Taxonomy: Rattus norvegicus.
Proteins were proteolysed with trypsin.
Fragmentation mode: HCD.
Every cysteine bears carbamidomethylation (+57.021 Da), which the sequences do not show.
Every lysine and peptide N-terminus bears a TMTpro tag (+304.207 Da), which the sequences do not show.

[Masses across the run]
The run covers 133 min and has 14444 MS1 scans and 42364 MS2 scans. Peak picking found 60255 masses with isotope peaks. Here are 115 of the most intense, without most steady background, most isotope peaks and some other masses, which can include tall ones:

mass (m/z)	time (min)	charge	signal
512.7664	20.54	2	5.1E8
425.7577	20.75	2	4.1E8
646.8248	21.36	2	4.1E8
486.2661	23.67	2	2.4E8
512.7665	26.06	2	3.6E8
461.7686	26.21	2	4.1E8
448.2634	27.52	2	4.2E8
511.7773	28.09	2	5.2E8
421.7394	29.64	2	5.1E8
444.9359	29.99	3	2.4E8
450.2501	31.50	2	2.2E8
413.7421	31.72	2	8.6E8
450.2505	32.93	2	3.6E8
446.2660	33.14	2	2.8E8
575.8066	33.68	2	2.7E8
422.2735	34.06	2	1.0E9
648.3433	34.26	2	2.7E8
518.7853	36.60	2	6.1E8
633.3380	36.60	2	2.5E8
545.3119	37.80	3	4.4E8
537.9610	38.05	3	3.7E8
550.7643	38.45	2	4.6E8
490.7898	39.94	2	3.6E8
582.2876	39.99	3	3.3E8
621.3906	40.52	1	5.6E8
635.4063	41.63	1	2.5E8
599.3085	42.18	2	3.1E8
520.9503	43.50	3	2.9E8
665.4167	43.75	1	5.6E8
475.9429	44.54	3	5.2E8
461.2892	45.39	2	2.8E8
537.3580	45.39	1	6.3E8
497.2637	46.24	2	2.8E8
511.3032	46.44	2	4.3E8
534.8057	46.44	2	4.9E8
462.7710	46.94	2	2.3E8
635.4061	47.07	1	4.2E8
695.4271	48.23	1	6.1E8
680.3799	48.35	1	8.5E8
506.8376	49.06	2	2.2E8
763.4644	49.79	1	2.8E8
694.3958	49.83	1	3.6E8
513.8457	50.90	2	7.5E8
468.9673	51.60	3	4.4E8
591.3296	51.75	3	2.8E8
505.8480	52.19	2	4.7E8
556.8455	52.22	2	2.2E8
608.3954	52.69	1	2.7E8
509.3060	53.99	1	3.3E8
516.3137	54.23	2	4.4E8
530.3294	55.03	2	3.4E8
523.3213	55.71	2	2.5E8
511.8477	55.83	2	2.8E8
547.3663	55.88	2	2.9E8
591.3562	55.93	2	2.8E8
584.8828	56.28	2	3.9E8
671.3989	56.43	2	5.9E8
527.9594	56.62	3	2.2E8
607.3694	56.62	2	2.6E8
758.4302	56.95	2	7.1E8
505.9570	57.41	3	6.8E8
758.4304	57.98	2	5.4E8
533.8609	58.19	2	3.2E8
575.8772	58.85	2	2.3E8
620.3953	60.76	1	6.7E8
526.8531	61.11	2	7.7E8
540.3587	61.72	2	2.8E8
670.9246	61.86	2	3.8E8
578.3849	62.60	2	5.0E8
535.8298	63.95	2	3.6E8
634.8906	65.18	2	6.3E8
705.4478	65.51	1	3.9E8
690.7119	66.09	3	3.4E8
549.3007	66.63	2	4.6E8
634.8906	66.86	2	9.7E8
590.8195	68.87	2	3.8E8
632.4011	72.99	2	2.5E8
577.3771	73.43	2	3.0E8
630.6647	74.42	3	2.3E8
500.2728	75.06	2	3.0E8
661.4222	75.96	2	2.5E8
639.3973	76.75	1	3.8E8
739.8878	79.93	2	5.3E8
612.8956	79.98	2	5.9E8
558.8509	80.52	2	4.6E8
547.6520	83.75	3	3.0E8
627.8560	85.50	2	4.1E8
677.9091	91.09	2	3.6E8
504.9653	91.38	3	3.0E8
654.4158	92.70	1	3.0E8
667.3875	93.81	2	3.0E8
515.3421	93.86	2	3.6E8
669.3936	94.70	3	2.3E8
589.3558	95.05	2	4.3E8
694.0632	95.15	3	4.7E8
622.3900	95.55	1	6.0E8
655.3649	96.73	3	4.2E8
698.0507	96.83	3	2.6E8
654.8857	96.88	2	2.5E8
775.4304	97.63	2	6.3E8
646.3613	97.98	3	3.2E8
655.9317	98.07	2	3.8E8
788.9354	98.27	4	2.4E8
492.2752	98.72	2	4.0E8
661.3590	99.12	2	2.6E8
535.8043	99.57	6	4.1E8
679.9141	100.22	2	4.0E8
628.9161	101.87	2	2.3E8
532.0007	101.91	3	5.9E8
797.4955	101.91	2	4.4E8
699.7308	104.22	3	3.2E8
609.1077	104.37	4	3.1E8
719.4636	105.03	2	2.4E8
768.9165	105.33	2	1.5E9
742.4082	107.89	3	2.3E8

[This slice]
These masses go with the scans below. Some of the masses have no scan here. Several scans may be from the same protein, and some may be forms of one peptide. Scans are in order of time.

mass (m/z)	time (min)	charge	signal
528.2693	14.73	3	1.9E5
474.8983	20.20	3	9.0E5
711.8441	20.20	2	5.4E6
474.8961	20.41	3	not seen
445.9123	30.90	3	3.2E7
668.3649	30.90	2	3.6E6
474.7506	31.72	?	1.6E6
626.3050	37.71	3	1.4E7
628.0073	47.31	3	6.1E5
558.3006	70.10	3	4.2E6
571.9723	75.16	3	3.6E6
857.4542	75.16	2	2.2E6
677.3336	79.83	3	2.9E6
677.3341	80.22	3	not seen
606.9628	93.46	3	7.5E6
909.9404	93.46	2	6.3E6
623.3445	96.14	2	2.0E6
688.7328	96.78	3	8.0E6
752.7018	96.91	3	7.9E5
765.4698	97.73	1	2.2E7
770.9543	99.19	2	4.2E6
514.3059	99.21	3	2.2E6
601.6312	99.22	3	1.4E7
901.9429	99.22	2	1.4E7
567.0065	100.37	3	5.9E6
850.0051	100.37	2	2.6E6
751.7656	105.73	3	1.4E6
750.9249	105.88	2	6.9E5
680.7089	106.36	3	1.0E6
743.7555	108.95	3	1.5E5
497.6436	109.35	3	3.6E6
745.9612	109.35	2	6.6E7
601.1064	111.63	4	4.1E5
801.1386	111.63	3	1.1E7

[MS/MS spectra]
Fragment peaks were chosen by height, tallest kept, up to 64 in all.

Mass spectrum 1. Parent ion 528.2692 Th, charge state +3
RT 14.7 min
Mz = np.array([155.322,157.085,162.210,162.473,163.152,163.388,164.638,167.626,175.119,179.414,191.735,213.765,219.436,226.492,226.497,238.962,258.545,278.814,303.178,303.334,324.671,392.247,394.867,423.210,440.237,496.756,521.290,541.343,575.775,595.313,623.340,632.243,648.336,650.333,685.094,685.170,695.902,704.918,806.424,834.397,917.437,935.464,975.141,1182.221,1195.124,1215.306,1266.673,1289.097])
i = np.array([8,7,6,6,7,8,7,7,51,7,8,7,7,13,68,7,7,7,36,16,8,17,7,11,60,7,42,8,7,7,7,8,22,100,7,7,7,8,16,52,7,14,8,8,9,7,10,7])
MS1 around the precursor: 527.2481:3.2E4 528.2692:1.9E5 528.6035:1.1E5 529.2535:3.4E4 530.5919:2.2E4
Peak assignments: y1 at 175.119, y2 at 303.178, y3 at 440.237, y5 at 648.336, y5++ at 324.671, y7 at 834.397, b1 at 392.247, b2 at 521.290, b3 at 650.333, b5 at 806.424, b6 at 935.464, y3-NH3 at 423.210
What it could be:
1) SEEVGEAHHQR [99%]
From: RT1 class Ib, locus S3 (ENSRNOG00000062487, A0A8I6AQ52)

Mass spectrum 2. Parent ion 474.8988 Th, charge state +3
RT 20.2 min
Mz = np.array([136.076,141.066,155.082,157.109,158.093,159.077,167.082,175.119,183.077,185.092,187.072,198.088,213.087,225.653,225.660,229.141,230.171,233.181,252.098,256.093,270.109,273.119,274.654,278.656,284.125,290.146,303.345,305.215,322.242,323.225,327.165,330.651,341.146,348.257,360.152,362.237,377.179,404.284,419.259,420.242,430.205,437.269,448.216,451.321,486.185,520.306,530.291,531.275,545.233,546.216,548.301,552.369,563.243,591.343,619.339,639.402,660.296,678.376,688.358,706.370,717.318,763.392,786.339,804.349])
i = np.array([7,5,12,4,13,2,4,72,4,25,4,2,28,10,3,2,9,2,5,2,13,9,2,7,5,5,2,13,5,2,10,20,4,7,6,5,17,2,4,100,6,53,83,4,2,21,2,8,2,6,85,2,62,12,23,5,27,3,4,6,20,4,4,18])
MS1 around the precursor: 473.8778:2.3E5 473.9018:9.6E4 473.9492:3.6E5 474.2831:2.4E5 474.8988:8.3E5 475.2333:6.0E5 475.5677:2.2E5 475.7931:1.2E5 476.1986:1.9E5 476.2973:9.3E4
Peak assignments: y1 at 175.119, y2 at 290.146, y3 at 377.179, y4 at 448.216, y5 at 563.243, y6 at 660.296, y6++ at 330.651, y7 at 717.318, y8 at 804.349, b1 at 420.242, b2 at 548.301, b3 at 619.339, b4 at 706.370, b5 at 763.392, y1-H2O at 157.109, y1-NH3 at 158.093, y2-NH3 at 273.119, y3-NH3 at 360.152, y4-H2O at 430.205, y5-H2O at 545.233, y5-NH3 at 546.216, y8-H2O at 786.339, b2-H2O at 530.291, b2-NH3 at 531.275, b4-H2O at 688.358, a2 at 520.306, a3 at 591.343, a4 at 678.376, internal AS-H2O at 141.066, internal GP at 155.082, internal AS at 159.077, internal PD-CO at 185.092, internal DA at 187.072, internal PD at 213.087, internal GPD at 270.109, internal PDA at 284.125, internal GPDA at 341.146, internal PDASD at 486.185, whole tag at 305.215
What it could be:
1) DQASGPDASDR [99%]
From: Protein phosphatase 1, regulatory subunit 3F (Ppp1r3f, A0A8I6AHW4)

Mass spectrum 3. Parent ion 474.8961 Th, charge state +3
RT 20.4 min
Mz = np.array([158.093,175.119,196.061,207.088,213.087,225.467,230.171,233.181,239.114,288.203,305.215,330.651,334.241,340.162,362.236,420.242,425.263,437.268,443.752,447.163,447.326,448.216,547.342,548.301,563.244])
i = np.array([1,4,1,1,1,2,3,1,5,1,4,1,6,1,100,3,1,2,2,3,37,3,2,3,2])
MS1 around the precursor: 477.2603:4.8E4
Same precursor as scan 2 and at about the same time. Recurring here: that scan's b1, b2, y1, y4, y5 and y6++.
Peak assignments: y1 at 175.119, y4 at 448.216, y5 at 563.244, y6++ at 330.651, b1 at 420.242, b2 at 548.301, y1-NH3 at 158.093, whole tag at 305.215
What it could be:
1) DQASGPDASDR [90%]
From: Protein phosphatase 1, regulatory subunit 3F (Ppp1r3f, A0A8I6AHW4)

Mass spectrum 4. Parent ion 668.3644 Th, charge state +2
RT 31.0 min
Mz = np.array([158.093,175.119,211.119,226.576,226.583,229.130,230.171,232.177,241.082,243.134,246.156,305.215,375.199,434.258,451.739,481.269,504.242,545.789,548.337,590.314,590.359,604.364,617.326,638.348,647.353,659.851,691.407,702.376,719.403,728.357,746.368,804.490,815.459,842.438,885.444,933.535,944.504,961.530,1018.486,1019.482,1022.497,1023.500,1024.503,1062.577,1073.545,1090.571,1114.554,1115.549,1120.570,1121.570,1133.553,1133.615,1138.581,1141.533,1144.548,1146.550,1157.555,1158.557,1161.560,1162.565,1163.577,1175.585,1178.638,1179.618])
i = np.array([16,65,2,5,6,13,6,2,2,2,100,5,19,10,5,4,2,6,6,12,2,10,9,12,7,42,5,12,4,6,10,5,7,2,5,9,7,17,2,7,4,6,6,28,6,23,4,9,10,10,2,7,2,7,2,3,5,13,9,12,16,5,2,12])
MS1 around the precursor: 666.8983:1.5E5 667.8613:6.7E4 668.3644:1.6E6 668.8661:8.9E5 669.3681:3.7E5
Peak assignments: y1 at 175.119, y2 at 246.156, y3 at 375.199, y4 at 504.242, y5 at 617.326, y6 at 746.368, y7++ at 451.739, b1 at 434.258, b2 at 590.359, b3 at 719.403, b5 at 961.530, b5++ at 481.269, b6 at 1090.571, b6++ at 545.789, y1-NH3 at 158.093, y2-NH3 at 229.130, y6-H2O at 728.357, y7-NH3 at 885.444, b3-NH3 at 702.376, b4-NH3 at 815.459, b5-NH3 at 944.504, b6-NH3 at 1073.545, a3 at 691.407, a5 at 933.535, a6 at 1062.577, precursor-NH3++ at 659.851, internal EL at 243.134, whole tag at 305.215
What it could be:
1) ERELEEAR [99%]
From: Talin 1 (Tln1, G3V852)

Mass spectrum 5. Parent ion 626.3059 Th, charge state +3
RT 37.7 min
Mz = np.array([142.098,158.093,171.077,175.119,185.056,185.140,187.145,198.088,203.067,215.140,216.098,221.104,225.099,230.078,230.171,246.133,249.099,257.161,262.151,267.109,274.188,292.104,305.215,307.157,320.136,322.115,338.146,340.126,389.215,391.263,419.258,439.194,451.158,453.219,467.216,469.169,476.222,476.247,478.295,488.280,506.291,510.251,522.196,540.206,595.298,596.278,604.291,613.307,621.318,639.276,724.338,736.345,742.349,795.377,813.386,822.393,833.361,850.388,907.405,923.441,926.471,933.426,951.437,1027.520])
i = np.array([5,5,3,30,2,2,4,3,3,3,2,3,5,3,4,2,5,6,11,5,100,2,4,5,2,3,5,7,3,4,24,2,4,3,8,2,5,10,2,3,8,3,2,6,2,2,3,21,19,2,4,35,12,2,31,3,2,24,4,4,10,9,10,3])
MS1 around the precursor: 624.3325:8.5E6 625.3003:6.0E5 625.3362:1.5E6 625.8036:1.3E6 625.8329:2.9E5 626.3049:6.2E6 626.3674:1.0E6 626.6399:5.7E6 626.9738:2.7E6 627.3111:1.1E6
Peak assignments: y1 at 175.119, y2 at 274.188, y3 at 389.215, y4 at 476.247, y5 at 613.307, y5++ at 307.157, y6 at 742.349, y7 at 813.386, y8 at 926.471, y9 at 1027.520, b1 at 419.258, b2 at 506.291, b3 at 621.318, b4 at 736.345, b5 at 850.388, b6 at 951.437, y1-NH3 at 158.093, y2-NH3 at 257.161, y5-H2O at 595.298, y5-NH3 at 596.278, y6-H2O at 724.338, y7-H2O at 795.377, b2-H2O at 488.280, b3-NH3 at 604.291, b5-NH3 at 833.361, b6-H2O at 933.426, a1 at 391.263, a2 at 478.295, a5 at 822.393, a6 at 923.441, internal SD-H2O at 185.056, internal TL-CO at 187.145, internal NT-H2O at 198.088, internal SD at 203.067, internal TL at 215.140, internal NT at 216.098, internal HS at 225.099, internal DN at 230.078, internal EH-H2O at 249.099, internal EH at 267.109, internal AEH-H2O at 320.136, internal HSD-H2O at 322.115, internal AEH at 338.146, internal HSD at 340.126, internal HSDV at 439.194, internal EHSD at 469.169, whole tag at 305.215
What it could be:
1) NSDDNTLAEHSDVR [99%]
From: Protein phosphatase 1, regulatory subunit 3F (Ppp1r3f, A0A8I6AHW4)

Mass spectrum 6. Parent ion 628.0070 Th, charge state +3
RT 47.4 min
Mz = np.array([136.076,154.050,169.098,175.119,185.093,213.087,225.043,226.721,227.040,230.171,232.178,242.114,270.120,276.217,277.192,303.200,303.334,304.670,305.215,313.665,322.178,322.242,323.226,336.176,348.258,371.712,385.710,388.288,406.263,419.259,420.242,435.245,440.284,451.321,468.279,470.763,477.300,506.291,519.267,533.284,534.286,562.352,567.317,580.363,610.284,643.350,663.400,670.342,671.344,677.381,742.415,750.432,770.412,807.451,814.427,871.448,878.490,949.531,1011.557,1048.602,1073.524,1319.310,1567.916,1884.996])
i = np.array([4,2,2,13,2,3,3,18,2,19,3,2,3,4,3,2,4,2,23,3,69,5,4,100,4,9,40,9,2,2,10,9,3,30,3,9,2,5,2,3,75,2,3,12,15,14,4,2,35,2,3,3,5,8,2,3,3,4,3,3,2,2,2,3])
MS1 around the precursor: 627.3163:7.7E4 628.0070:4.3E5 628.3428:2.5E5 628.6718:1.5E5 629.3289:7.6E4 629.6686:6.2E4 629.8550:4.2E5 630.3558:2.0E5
Peak assignments: y1 at 451.321, y2 at 580.363, y4 at 814.427, y5 at 871.448, b1 at 420.242, b2 at 534.286, b3 at 671.344, b3++ at 336.176, b4 at 770.412, b4++ at 385.710, b5++ at 435.245, b6++ at 470.763, b7 at 1011.557, y2-H2O at 562.352, y3-CH4SO at 663.400, y4-CH4SO at 750.432, y5-CH4SO at 807.451, y6-CH4SO at 878.490, y7-CH4SO at 949.531, y8-CH4SO at 1048.602, a3 at 643.350, a4 at 742.415, whole tag at 305.215
What it could be:
1) DNHVVAAGSM[Oxidation]EK [99%]
From: Nicotinate-nucleotide pyrophosphorylase [carboxylating] (Qprt, Q5I0M2)

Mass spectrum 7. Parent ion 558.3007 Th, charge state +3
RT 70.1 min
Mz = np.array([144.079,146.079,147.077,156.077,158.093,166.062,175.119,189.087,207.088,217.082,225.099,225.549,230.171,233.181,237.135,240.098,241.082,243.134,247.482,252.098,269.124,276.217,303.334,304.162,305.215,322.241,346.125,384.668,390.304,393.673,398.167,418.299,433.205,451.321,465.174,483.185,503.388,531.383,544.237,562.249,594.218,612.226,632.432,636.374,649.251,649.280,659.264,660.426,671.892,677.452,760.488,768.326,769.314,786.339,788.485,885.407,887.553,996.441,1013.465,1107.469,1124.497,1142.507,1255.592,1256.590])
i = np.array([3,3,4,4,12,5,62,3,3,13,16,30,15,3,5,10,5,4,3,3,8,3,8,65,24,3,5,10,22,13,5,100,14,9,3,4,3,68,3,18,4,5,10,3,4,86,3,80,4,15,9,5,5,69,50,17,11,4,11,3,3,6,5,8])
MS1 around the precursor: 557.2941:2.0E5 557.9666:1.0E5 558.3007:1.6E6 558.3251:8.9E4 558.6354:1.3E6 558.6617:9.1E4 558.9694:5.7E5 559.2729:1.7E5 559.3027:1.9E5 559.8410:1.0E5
Peak assignments: y1 at 175.119, y2 at 304.162, y3 at 433.205, y4 at 562.249, y5 at 649.280, y6 at 786.339, y6++ at 393.673, y7 at 885.407, y8 at 1013.465, y9 at 1142.507, y10 at 1255.592, b1 at 418.299, b2 at 531.383, b3 at 660.426, b4 at 788.485, b5 at 887.553, y1-NH3 at 158.093, y4-H2O at 544.237, y6-H2O at 768.326, y6-NH3 at 769.314, y6-H2O++ at 384.668, y8-NH3 at 996.441, y9-H2O at 1124.497, a1 at 390.304, a2 at 503.388, a3 at 632.432, a4 at 760.488, internal SE-CO at 189.087, internal HS-H2O at 207.088, internal SE at 217.082, internal HS at 225.099, internal VH at 237.135, internal LE at 243.134, internal SEE at 346.125, internal HSEE at 483.185, whole tag at 305.215, y10 13C at 1256.590
What it could be:
1) LLEQVHSEEER [99%]
From: B box and SPRY domain-containing protein (Bspry, Q6P6S3)

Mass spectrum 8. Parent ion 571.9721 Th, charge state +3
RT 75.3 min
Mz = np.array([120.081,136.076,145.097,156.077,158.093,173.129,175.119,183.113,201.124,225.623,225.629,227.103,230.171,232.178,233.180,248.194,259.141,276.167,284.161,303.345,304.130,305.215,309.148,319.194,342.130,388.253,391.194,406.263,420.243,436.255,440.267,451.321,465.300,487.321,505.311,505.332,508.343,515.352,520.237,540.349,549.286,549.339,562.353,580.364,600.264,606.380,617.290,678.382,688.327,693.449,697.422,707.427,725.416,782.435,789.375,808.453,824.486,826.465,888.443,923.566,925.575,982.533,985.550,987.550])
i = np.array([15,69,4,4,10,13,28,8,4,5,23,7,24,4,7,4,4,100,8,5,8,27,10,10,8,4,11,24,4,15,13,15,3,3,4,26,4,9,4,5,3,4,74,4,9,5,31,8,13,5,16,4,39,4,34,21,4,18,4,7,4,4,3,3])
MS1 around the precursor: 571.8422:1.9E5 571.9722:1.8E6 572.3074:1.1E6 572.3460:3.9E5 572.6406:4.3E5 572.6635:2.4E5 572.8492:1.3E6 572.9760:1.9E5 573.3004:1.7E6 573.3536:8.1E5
Peak assignments: y1 at 175.119, y2 at 276.167, y3 at 391.194, y4 at 520.237, y5 at 617.290, y5++ at 309.148, y6 at 688.327, y7 at 789.375, y8 at 888.443, b1 at 406.263, b2 at 505.332, b3 at 562.353, b4 at 725.416, b5 at 826.465, y1-NH3 at 158.093, y2-NH3 at 259.141, y5-NH3 at 600.264, b2-H2O at 487.321, b5-H2O at 808.453, a4 at 697.422, internal TV-CO at 173.129, internal TV-H2O at 183.113, internal TV at 201.124, internal PE at 227.103, internal PED at 342.130, Y immonium at 136.076, whole tag at 305.215
What it could be:
1) TVGYTVTAPEDTR [99%]
From: Phosphomannomutase (Pmm2, B5DF46)

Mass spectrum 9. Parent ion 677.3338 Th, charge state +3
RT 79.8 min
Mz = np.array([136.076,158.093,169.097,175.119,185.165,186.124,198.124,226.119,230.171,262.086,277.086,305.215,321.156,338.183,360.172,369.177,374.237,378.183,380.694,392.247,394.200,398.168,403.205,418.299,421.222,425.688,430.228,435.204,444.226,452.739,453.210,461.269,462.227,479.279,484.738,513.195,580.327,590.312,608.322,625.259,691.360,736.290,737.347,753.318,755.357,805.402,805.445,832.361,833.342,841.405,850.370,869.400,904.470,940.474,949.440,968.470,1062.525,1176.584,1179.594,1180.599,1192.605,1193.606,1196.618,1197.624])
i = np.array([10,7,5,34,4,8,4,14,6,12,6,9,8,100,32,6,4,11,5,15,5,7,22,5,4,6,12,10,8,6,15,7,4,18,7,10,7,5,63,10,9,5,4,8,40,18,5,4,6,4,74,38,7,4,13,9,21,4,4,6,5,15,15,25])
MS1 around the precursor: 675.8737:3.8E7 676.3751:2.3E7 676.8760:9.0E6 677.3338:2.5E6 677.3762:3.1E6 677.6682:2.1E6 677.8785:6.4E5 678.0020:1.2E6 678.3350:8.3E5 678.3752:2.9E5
Peak assignments: y1 at 175.119, y2 at 338.183, y3 at 453.210, y5 at 625.259, y6 at 753.318, y7 at 850.370, y7++ at 425.688, y8 at 949.440, y9 at 1062.525, b1 at 392.247, b2 at 479.279, b3 at 608.322, b4 at 755.357, b5 at 869.400, b6 at 968.470, y1-NH3 at 158.093, y2-NH3 at 321.156, y3-H2O at 435.204, y6-NH3 at 736.290, y7-H2O at 832.361, y7-NH3 at 833.342, b2-H2O at 461.269, b3-H2O at 590.312, b4-CH4SO at 691.360, b4-H2O at 737.347, b5-CH4SO at 805.402, b6-CH4SO at 904.470, a3 at 580.327, a5 at 841.405, a6 at 940.474, internal PQ-CO at 198.124, internal PQ at 226.119, internal M[Oxidation]N at 262.086, internal EM[Oxidation] at 277.086, internal PQGD at 398.168, internal PQGDD at 513.195, Y immonium at 136.076, whole tag at 305.215
What it could be:
1) SSEM[Oxidation]NVLVPQGDDYR [99%]
From: Adenylyl cyclase-associated protein 2 (Cap2, P52481)

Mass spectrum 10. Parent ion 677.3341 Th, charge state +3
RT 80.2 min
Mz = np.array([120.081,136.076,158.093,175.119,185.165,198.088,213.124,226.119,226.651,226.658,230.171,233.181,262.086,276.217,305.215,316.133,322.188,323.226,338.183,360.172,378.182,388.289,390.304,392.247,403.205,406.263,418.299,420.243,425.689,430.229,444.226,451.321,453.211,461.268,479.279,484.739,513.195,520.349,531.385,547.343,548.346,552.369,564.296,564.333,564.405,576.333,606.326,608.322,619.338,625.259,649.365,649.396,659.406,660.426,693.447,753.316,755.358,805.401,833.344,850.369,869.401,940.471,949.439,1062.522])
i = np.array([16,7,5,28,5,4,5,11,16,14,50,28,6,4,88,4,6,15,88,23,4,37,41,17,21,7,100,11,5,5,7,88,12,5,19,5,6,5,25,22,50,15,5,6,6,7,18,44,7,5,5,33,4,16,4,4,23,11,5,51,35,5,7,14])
Same precursor as scan 9 and at about the same time. The peaks in common include scan 9's y2, y3, y5, y6, y7, y7++, y8 and y9.
Peak assignments: y1 at 175.119, y2 at 338.183, y3 at 453.211, y5 at 625.259, y6 at 753.316, y7 at 850.369, y7++ at 425.689, y8 at 949.439, y9 at 1062.522, b1 at 392.247, b2 at 479.279, b3 at 608.322, b4 at 755.358, b5 at 869.401, y1-NH3 at 158.093, y7-NH3 at 833.344, b2-H2O at 461.268, b5-CH4SO at 805.401, internal PQGDD at 513.195, Y immonium at 136.076, whole tag at 305.215
What it could be:
1) SSEM[Oxidation]NVLVPQGDDYR [99%]
From: Adenylyl cyclase-associated protein 2 (Cap2, P52481)

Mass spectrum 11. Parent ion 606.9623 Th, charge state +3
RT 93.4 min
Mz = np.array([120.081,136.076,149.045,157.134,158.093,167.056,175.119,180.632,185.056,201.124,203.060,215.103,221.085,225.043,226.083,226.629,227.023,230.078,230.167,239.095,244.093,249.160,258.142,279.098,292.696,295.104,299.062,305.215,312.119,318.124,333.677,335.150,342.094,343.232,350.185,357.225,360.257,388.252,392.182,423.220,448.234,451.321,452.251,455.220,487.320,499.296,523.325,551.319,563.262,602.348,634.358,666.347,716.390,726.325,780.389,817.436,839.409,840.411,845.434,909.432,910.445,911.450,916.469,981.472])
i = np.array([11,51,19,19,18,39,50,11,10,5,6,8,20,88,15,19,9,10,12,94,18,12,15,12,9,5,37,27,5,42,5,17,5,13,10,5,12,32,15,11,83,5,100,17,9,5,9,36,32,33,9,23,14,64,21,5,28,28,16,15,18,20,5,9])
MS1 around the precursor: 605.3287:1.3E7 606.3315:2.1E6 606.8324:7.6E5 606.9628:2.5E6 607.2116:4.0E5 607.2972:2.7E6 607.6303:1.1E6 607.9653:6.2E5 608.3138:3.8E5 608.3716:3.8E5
Peak assignments: y1 at 175.119, y2 at 335.150, y3 at 448.234, y4 at 563.262, y5 at 726.325, y6 at 839.409, y7 at 910.445, b1 at 452.251, b2 at 551.319, b3 at 666.347, b4 at 780.389, b5 at 909.432, y1-NH3 at 158.093, y2-NH3 at 318.124, b2-CH4SO at 487.320, b3-CH4SO at 602.348, b4-CH4SO at 716.390, b5-CH4SO at 845.434, b6-CH4SO at 916.469, a2 at 523.325, internal VD at 215.103, internal NE-H2O at 226.083, internal DN at 230.078, internal NE at 244.093, internal YD at 279.098, internal IYD at 392.182, Y immonium at 136.076, whole tag at 305.215, y6 13C at 840.411, y7 13C at 911.450
What it could be:
1) M[Oxidation]VDNEAIYDICR [99%]
From: Tubulin alpha-1A chain (Tuba1a, P68370) (or a close relative)

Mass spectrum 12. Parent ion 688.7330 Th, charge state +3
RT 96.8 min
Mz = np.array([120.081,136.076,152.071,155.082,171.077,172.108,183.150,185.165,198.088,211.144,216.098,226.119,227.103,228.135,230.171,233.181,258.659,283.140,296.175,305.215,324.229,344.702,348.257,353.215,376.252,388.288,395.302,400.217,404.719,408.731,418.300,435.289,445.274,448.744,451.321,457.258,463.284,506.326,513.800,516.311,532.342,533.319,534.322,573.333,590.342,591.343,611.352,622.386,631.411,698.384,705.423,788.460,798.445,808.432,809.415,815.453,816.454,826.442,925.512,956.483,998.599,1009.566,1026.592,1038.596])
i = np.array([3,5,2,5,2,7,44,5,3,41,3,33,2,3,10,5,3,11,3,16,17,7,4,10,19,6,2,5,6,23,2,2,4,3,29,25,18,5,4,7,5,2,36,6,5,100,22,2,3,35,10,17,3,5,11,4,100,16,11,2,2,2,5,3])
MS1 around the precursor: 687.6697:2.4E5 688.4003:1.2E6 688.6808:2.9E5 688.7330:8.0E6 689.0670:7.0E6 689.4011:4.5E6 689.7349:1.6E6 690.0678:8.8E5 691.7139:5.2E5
Peak assignments: y1 at 451.321, y2 at 611.352, y3 at 698.384, y4 at 826.442, y5 at 925.512, y6 at 1038.596, b1 at 376.252, b2 at 463.284, b3 at 534.322, b4 at 591.343, b6 at 816.454, b8 at 1026.592, y4-H2O at 808.432, y4-NH3 at 809.415, y4-H2O++ at 404.719, b2-H2O at 445.274, b3-H2O at 516.311, b4-H2O at 573.333, b6-H2O at 798.445, b8-NH3 at 1009.566, a1 at 348.257, a2 at 435.289, a3 at 506.326, a6 at 788.460, a8 at 998.599, internal GP at 155.082, internal PL-CO at 183.150, internal QS-H2O at 198.088, internal PL at 211.144, internal QS at 216.098, internal PQ at 226.119, internal VQ at 228.135, internal GPQ at 283.140, internal PLL at 324.229, whole tag at 305.215
What it could be:
1) ASAGPQPLLVQSCK [99%]
From: Talin 1 (Tln1, G3V852)

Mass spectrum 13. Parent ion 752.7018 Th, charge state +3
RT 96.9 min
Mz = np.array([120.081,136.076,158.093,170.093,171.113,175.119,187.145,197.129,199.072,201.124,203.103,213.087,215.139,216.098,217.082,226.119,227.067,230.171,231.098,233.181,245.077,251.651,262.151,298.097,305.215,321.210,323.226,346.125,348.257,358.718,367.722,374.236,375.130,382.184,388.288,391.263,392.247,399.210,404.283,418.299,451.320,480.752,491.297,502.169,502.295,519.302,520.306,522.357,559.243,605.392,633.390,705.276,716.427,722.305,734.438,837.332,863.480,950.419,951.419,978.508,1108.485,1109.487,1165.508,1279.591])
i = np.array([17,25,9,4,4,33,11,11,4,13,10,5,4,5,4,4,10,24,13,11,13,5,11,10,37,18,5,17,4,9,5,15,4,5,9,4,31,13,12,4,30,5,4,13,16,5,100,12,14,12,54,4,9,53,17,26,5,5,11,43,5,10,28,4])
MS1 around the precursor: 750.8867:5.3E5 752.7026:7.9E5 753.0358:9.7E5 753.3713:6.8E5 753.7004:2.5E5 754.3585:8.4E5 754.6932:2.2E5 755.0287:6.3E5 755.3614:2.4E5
Peak assignments: y1 at 175.119, y2 at 262.151, y3 at 399.210, y4 at 559.243, y5 at 722.305, y6 at 837.332, y7 at 950.419, y9 at 1108.485, y10 at 1165.508, b1 at 392.247, b2 at 520.306, b3 at 633.390, b4 at 734.438, b5 at 863.480, b6 at 978.508, y1-NH3 at 158.093, y3-NH3 at 382.184, y5-NH3 at 705.276, b2-H2O at 502.295, b4-H2O at 716.427, a3 at 605.392, internal LG at 171.113, internal LT-CO at 187.145, internal LT-H2O at 197.129, internal TE-CO at 203.103, internal TE-H2O at 213.087, internal LT at 215.139, internal GGT at 216.098, internal ED-CO at 217.082, internal ED-H2O at 227.067, internal TE at 231.098, internal ED at 245.077, internal CH at 298.097, internal TED at 346.125, Y immonium at 136.076, whole tag at 305.215
What it could be:
1) SQLTEDLGGTLDYCHSR [99%]
From: Guanine nucleotide exchange factor DBS (Mcf2l, Q63406)

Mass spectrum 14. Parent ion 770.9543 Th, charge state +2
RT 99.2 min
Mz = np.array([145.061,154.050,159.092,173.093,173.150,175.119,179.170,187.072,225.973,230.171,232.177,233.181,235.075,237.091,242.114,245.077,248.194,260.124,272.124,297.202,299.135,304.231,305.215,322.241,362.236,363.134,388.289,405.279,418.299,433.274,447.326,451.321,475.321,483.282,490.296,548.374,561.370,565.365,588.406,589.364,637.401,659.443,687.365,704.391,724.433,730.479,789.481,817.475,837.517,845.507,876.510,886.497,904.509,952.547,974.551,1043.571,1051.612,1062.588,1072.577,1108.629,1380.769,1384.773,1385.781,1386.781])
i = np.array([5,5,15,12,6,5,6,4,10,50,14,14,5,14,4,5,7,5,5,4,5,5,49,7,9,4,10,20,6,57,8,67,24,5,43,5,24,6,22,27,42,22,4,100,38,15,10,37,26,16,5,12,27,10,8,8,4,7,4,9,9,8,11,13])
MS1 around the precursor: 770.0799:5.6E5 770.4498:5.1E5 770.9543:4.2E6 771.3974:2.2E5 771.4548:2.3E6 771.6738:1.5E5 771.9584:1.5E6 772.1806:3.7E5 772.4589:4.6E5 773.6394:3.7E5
Peak assignments: y1 at 451.321, y2 at 637.401, y3 at 724.433, y4 at 837.517, y5 at 952.547, y6 at 1051.612, y7 at 1108.629, b1 at 433.274, b2 at 490.296, b3 at 589.364, b4 at 704.391, b5 at 817.475, b6 at 904.509, b4-NH3 at 687.365, b6-H2O at 886.497, b7-H2O at 1072.577, a1 at 405.279, a3 at 561.370, a5 at 789.481, a6 at 876.510, internal GVD at 272.124, W immonium at 159.092, whole tag at 305.215
What it could be:
1) QGVDLSWK [99%]
From: GPI inositol-deacylase (Pgap1, Q765A7)

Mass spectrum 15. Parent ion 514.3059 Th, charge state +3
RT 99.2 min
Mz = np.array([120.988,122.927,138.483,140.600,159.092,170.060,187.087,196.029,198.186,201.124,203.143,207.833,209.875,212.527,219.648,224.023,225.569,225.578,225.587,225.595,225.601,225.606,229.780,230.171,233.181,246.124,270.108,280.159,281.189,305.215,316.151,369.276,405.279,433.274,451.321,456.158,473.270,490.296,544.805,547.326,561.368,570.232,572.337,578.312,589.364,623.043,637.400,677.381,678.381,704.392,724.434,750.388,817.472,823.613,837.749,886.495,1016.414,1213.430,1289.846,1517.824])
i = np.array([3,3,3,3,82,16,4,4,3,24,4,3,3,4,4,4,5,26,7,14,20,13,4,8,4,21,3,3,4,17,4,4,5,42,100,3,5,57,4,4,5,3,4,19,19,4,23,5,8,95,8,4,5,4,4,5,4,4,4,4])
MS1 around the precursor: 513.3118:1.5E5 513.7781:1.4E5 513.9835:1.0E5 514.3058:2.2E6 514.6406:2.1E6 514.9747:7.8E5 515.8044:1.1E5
Same neutral mass as scan 14, at another charge and at about the same time. The peaks in common include scan 14's b1, b2, b3, b4, b5, y1, y2 and y3.
Peak assignments: y1 at 451.321, y2 at 637.400, y3 at 724.434, b1 at 433.274, b2 at 490.296, b3 at 589.364, b4 at 704.392, b5 at 817.472, b2-NH3 at 473.270, b3-NH3 at 572.337, b6-H2O at 886.495, a1 at 405.279, a3 at 561.368, internal LS at 201.124, internal DLS at 316.151, W immonium at 159.092, whole tag at 305.215
What it could be:
1) QGVDLSWK [99%]
From: GPI inositol-deacylase (Pgap1, Q765A7)

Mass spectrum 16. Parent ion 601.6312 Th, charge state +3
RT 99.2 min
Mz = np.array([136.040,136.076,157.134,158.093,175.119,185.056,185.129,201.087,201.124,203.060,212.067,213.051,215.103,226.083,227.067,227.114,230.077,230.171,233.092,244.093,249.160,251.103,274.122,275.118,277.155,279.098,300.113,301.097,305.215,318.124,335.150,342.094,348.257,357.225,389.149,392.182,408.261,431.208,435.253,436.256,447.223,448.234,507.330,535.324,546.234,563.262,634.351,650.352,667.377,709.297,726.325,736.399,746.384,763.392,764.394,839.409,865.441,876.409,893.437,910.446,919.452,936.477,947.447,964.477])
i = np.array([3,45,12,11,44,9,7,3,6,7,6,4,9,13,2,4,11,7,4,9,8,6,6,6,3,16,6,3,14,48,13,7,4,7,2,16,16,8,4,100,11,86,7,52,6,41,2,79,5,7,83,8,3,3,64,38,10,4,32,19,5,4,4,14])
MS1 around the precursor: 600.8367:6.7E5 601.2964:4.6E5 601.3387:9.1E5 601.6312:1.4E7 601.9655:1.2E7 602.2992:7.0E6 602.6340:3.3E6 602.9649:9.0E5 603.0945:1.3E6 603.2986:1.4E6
Against scan 11, the neutral mass is about 15.99 Da lighter. Recurring here: scan 11's y1, y2, y3, y4, y5, y6 and y7. Moved by the same mass: scan 11's b1 to 436.256, b2 to 535.324, b3 to 650.352, b4 to 764.394, b5 to 893.437.
Peak assignments: y1 at 175.119, y2 at 335.150, y3 at 448.234, y4 at 563.262, y5 at 726.325, y6 at 839.409, y7 at 910.446, b1 at 436.256, b2 at 535.324, b3 at 650.352, b4 at 764.394, b5 at 893.437, b6 at 964.477, y1-NH3 at 158.093, y2-NH3 at 318.124, y3-NH3 at 431.208, y4-NH3 at 546.234, y5-NH3 at 709.297, b4-H2O at 746.384, b5-NH3 at 876.409, b6-NH3 at 947.447, a1 at 408.261, a2 at 507.330, a4 at 736.399, a5 at 865.441, a6 at 936.477, internal AI-CO at 157.134, internal AI at 185.129, internal EA at 201.087, internal VD at 215.103, internal NE-H2O at 226.083, internal DN at 230.077, internal NE at 244.093, internal IY-CO at 249.160, internal YD-CO at 251.103, internal IC at 274.122, internal IY at 277.155, internal YD at 279.098, internal DIC at 389.149, internal IYD at 392.182, Y immonium at 136.076, whole tag at 305.215
What it could be:
1) MVDNEAIYDICR [99%]
From: Tubulin alpha-1A chain (Tuba1a, P68370) (or a close relative)

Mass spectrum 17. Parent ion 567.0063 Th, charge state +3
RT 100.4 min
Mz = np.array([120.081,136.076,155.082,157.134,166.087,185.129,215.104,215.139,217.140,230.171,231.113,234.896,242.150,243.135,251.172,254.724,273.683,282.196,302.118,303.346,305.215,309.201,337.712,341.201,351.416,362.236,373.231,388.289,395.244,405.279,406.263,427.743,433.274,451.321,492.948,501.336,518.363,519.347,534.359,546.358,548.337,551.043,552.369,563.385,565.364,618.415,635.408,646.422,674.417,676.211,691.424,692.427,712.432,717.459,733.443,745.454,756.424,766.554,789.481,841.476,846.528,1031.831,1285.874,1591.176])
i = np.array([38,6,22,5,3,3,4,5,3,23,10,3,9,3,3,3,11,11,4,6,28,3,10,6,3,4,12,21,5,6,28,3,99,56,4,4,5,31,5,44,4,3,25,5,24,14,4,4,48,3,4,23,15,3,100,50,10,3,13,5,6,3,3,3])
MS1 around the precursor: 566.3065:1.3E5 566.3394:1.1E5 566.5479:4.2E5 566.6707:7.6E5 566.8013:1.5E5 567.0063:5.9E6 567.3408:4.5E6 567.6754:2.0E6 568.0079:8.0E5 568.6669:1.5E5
Peak assignments: y1 at 451.321, y2 at 565.364, y3 at 712.432, y4 at 841.476, b1 at 433.274, b2 at 546.358, b3 at 674.417, b4 at 745.454, y2-NH3 at 548.337, a1 at 405.279, a2 at 518.363, a3 at 646.422, a4 at 717.459, internal AI-CO at 157.134, internal AI at 185.129, internal IE-CO at 215.139, internal LQ at 242.150, internal IE at 243.135, F immonium at 120.081, whole tag at 305.215
What it could be:
1) QLQAIEFNK [99%]
From: Signal recognition particle subunit SRP72 (Srp72, A0A8I5ZUX3)

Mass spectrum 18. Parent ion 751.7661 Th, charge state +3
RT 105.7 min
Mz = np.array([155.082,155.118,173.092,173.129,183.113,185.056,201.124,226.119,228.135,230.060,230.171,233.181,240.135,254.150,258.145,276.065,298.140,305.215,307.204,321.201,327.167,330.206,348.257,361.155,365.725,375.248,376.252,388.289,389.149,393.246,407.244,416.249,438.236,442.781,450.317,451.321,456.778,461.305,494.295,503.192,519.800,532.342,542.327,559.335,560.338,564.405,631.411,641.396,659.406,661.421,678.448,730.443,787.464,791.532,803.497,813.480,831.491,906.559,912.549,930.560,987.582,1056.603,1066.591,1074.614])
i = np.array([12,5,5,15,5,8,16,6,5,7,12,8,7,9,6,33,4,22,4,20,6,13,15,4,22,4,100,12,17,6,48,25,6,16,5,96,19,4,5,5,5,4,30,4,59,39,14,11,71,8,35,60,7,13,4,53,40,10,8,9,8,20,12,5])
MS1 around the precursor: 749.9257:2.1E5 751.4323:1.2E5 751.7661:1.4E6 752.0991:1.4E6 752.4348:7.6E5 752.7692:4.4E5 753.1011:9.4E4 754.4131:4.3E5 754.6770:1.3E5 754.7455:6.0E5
Peak assignments: y1 at 451.321, y2 at 564.405, y3 at 678.448, y4 at 791.532, y5 at 906.559, y6 at 1066.591, b1 at 376.252, b3 at 560.338, b4 at 659.406, b5 at 730.443, b6 at 831.491, b7 at 930.560, b8 at 987.582, b9 at 1074.614, y3-NH3 at 661.421, b3-H2O at 542.327, b4-H2O at 641.396, b6-H2O at 813.480, b7-H2O at 912.549, b9-H2O at 1056.603, a1 at 348.257, a3 at 532.342, a4 at 631.411, a6 at 803.497, internal AT-H2O at 155.082, internal AT at 173.092, internal TV-CO at 173.129, internal TV-H2O at 183.113, internal TV at 201.124, internal LN at 228.135, internal SVA-H2O at 240.135, internal SVA at 258.145, internal CD at 276.065, internal SIC at 361.155, internal ICD at 389.149, internal CDLN at 503.192, whole tag at 305.215
What it could be:
1) APSVATVGSICDLNLK [99%]
From: Filamin B (Flnb, A0A0G2JXT8)

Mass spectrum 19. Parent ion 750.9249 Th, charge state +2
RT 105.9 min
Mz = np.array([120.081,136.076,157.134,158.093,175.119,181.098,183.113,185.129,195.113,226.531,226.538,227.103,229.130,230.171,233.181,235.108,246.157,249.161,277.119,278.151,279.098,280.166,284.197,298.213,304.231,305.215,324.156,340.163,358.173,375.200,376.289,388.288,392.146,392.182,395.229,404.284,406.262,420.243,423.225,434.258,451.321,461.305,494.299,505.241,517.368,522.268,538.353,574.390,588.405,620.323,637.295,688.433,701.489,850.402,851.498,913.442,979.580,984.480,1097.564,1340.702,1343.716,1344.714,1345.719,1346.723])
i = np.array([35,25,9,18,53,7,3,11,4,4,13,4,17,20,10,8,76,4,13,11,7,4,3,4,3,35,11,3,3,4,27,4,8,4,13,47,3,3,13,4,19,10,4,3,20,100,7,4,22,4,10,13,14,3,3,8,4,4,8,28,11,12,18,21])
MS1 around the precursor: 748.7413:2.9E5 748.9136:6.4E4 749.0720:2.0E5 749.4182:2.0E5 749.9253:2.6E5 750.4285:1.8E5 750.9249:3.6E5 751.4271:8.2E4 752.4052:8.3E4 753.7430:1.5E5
Peak assignments: y1 at 175.119, y2 at 246.157, y3 at 375.200, y4 at 522.268, y5 at 637.295, y7 at 913.442, y8 at 984.480, y9 at 1097.564, b1 at 404.284, b2 at 517.368, b3 at 588.405, b4 at 701.489, b6 at 979.580, y1-NH3 at 158.093, y2-NH3 at 229.130, y3-NH3 at 358.173, y4-NH3 at 505.241, a1 at 376.289, internal IA-CO at 157.134, internal IA at 185.129, internal FE at 277.119, internal YD at 279.098, internal IAL at 298.213, internal DFE at 392.146, internal LYD at 392.182, F immonium at 120.081, Y immonium at 136.076, whole tag at 305.215
What it could be:
1) VIALYDFEAR [99%]
From: Spectrin alpha chain, erythrocytic 1 (Spta1, D4A678)

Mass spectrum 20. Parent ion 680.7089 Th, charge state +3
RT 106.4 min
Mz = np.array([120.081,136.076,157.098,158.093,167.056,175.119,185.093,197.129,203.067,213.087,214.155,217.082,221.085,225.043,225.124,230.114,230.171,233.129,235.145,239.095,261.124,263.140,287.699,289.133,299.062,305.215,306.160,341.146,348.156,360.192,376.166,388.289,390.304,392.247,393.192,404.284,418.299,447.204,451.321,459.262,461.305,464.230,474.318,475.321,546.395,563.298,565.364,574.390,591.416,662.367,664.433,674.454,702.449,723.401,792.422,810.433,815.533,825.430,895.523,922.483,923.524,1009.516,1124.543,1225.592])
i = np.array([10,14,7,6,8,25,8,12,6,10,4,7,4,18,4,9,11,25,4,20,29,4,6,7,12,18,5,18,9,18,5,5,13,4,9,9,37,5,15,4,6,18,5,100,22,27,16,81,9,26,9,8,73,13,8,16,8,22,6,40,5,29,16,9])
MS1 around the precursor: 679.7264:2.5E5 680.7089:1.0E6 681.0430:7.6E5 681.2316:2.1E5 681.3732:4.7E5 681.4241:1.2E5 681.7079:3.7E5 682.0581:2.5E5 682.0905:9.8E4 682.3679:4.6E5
Peak assignments: y1 at 175.119, y2 at 306.160, y3 at 393.192, y4 at 464.230, y5 at 563.298, y6 at 662.367, y7 at 825.430, y8 at 922.483, y9 at 1009.516, y10 at 1124.543, y11 at 1225.592, b1 at 418.299, b2 at 475.321, b3 at 574.390, b4 at 702.449, b5 at 815.533, y1-NH3 at 158.093, y2-NH3 at 289.133, y3-NH3 at 376.166, y4-NH3 at 447.204, a1 at 390.304, a3 at 546.395, a4 at 674.454, internal GV at 157.098, internal SP at 185.093, internal DS at 203.067, internal TD at 217.082, internal PY-CO at 233.129, internal YV-CO at 235.145, internal PY at 261.124, internal YV at 263.140, internal SPY at 348.156, internal PYV at 360.192, internal PYVV at 459.262, Y immonium at 136.076, whole tag at 305.215
What it could be:
1) IGVQLTDSPYVVASMR [99%]
From: Phosphoenolpyruvate carboxykinase [GTP], mitochondrial (Pck2, F1LQJ7)

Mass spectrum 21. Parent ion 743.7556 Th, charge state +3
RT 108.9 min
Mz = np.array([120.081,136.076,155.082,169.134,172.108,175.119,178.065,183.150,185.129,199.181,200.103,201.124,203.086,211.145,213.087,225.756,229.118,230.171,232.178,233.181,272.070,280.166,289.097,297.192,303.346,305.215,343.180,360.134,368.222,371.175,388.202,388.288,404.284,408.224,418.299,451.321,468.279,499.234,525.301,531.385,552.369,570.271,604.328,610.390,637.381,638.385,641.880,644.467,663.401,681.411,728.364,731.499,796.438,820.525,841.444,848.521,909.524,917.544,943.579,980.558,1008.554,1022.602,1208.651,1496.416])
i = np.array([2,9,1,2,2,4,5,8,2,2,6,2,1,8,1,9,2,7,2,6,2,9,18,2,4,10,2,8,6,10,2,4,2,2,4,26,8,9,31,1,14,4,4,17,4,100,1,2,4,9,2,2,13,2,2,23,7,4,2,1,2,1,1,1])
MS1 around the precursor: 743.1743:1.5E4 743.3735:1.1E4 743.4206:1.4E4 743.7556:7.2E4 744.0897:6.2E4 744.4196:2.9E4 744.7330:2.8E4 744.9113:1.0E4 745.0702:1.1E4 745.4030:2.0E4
Peak assignments: y1 at 451.321, y2 at 552.369, y3 at 681.411, y4 at 796.438, y5 at 909.524, y6 at 1022.602, b1 at 468.279, b2 at 525.301, b3 at 638.385, b5 at 848.521, b6 at 1008.554, y3-H2O at 663.401, a3 at 610.390, a5 at 820.525, a6 at 980.558, internal QA-CO at 172.108, internal IP-CO at 183.150, internal AI at 185.129, internal QA at 200.103, internal LD-CO at 201.124, internal IP at 211.145, internal LD at 229.118, internal CQ at 289.097, internal CQA at 360.134, internal PLC at 371.175, internal PLCQ at 499.234, internal PLCQA at 570.271, Y immonium at 136.076, whole tag at 305.215
What it could be:
1) YGIPLCQAILDETK [99%]
From: Annexin A1 (Anxa1, P07150)

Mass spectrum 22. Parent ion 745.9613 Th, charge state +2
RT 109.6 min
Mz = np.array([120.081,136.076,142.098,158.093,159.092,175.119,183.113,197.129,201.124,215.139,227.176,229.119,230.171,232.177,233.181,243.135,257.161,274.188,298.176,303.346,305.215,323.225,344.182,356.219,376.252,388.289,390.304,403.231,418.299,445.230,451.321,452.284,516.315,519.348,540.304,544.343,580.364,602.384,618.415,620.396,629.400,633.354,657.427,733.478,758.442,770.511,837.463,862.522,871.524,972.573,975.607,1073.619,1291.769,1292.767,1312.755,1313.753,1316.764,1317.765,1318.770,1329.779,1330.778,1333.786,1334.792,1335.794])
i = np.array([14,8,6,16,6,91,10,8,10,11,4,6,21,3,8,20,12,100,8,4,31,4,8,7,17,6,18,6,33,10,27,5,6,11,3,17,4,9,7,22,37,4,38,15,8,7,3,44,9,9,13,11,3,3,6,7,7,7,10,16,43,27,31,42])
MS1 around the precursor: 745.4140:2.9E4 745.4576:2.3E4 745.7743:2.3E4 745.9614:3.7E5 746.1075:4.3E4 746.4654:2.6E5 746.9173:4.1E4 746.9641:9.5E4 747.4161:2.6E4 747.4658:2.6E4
Peak assignments: y1 at 175.119, y2 at 274.188, y3 at 403.231, y4 at 516.315, y5 at 629.400, y6 at 758.442, y7 at 871.524, y8 at 972.573, y9 at 1073.619, b1 at 418.299, b2 at 519.348, b3 at 620.396, b4 at 733.478, b5 at 862.522, b6 at 975.607, y1-NH3 at 158.093, y2-NH3 at 257.161, b3-H2O at 602.384, a1 at 390.304, internal TL-H2O at 197.129, internal EV-CO at 201.124, internal TL at 215.139, internal LL at 227.176, internal EV at 229.119, internal LE at 243.135, internal TLE at 344.182, internal LEL at 356.219, internal TTLE at 445.230, whole tag at 305.215
What it could be:
1) LTTLELLEVR [99%]
From: Spectrin beta chain (Sptbn1, A6JQC5)

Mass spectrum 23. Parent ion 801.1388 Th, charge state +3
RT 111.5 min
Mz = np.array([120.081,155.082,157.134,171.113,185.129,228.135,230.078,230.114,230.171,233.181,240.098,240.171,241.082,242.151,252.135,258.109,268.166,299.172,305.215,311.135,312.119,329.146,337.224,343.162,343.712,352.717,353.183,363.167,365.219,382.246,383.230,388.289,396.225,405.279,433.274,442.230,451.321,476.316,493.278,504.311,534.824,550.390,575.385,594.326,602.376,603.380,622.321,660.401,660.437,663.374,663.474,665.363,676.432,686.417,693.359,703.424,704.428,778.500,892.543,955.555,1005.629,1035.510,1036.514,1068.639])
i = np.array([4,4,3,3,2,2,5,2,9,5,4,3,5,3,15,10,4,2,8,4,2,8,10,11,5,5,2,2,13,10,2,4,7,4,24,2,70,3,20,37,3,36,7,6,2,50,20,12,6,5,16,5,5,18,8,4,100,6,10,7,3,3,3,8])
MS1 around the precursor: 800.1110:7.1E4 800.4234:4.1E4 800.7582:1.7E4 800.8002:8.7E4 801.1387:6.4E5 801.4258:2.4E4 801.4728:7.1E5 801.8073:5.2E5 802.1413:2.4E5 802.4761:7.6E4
Peak assignments: y1 at 451.321, y2 at 550.390, y3 at 663.474, y4 at 778.500, y5 at 892.543, y6 at 1005.629, b1 at 433.274, b2 at 504.311, b3 at 603.380, b4 at 704.428, b7 at 955.555, b8 at 1068.639, b4-H2O at 686.417, a1 at 405.279, a2 at 476.316, a3 at 575.385, a4 at 676.432, internal PG at 155.082, internal AI-CO at 157.134, internal AV at 171.113, internal AI at 185.129, internal IN at 228.135, internal ND at 230.078, internal QE-CO at 230.114, internal QE-H2O at 240.098, internal LQ at 242.151, internal PPG at 252.135, internal QE at 258.109, internal PGL at 268.166, internal GLQ at 299.172, internal QEA-H2O at 311.135, internal QEA at 329.146, internal IND at 343.162, internal TPPG at 353.183, internal PPGL at 365.219, internal PGLQ at 396.225, internal LQEA at 442.230, internal PPGLQ at 493.278, internal PPGLQE at 622.321, whole tag at 305.215
What it could be:
1) QAVTPPGLQEAINDLVK [99%]
From: Phosphoacetylglucosamine mutase (Pgm3, A6I1U8)

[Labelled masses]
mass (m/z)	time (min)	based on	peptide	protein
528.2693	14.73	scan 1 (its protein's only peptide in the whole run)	SEEVGEAHHQR	RT1 class Ib, locus S3 (A0A8I6AQ52) (rests on one peptide)
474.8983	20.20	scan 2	DQASGPDASDR	Ppp1r3f
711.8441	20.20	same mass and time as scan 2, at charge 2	DQASGPDASDR	Ppp1r3f
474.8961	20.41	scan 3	DQASGPDASDR	Ppp1r3f
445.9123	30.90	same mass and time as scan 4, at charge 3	ERELEEAR	Tln1
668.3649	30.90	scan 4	ERELEEAR	Tln1
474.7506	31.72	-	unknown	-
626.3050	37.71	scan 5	NSDDNTLAEHSDVR	Ppp1r3f
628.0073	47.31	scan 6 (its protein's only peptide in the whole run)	DNHVVAAGSM[Oxidation]EK	Qprt (rests on one peptide)
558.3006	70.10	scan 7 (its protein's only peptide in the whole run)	LLEQVHSEEER	Bspry (rests on one peptide)
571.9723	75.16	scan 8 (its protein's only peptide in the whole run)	TVGYTVTAPEDTR	Pmm2 (rests on one peptide)
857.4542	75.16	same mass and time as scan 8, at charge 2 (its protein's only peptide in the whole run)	TVGYTVTAPEDTR	Pmm2 (rests on one peptide)
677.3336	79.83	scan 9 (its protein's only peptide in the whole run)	SSEM[Oxidation]NVLVPQGDDYR	Cap2 (rests on one peptide)
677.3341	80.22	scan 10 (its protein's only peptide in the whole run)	SSEM[Oxidation]NVLVPQGDDYR	Cap2 (rests on one peptide)
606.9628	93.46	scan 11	M[Oxidation]VDNEAIYDICR	Tuba1a (or a close relative)
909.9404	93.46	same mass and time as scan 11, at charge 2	M[Oxidation]VDNEAIYDICR	Tuba1a (or a close relative)
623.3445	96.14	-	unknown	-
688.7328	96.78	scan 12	ASAGPQPLLVQSCK	Tln1
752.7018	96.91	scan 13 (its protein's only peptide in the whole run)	SQLTEDLGGTLDYCHSR	Mcf2l (rests on one peptide)
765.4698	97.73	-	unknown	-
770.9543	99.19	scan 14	QGVDLSWK	Pgap1
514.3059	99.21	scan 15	QGVDLSWK	Pgap1
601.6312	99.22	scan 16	MVDNEAIYDICR	Tuba1a (or a close relative)
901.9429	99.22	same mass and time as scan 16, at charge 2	MVDNEAIYDICR	Tuba1a (or a close relative)
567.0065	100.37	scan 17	QLQAIEFNK	Srp72
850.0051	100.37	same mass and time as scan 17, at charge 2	QLQAIEFNK	Srp72
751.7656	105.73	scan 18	APSVATVGSICDLNLK	Flnb
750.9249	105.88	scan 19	VIALYDFEAR	Spta1
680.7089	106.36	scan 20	IGVQLTDSPYVVASMR	Pck2
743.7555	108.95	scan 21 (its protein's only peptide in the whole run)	YGIPLCQAILDETK	Anxa1 (rests on one peptide)
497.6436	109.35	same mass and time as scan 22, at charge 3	LTTLELLEVR	Sptbn1
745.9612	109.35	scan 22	LTTLELLEVR	Sptbn1
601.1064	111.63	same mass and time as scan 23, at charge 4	QAVTPPGLQEAINDLVK	Pgm3
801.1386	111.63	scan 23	QAVTPPGLQEAINDLVK	Pgm3

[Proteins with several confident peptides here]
- Scans 2, 3 and 5: 2 peptides of Protein phosphatase 1, regulatory subunit 3F (Ppp1r3f, A0A8I6AHW4). These scans cover residues 344-357 and 427-437 of its 801 residues.
- Scans 4 and 12: 2 peptides of Talin 1 (Tln1, G3V852). These scans cover residues 993-1006 and 2561-2568 of its 2590 residues.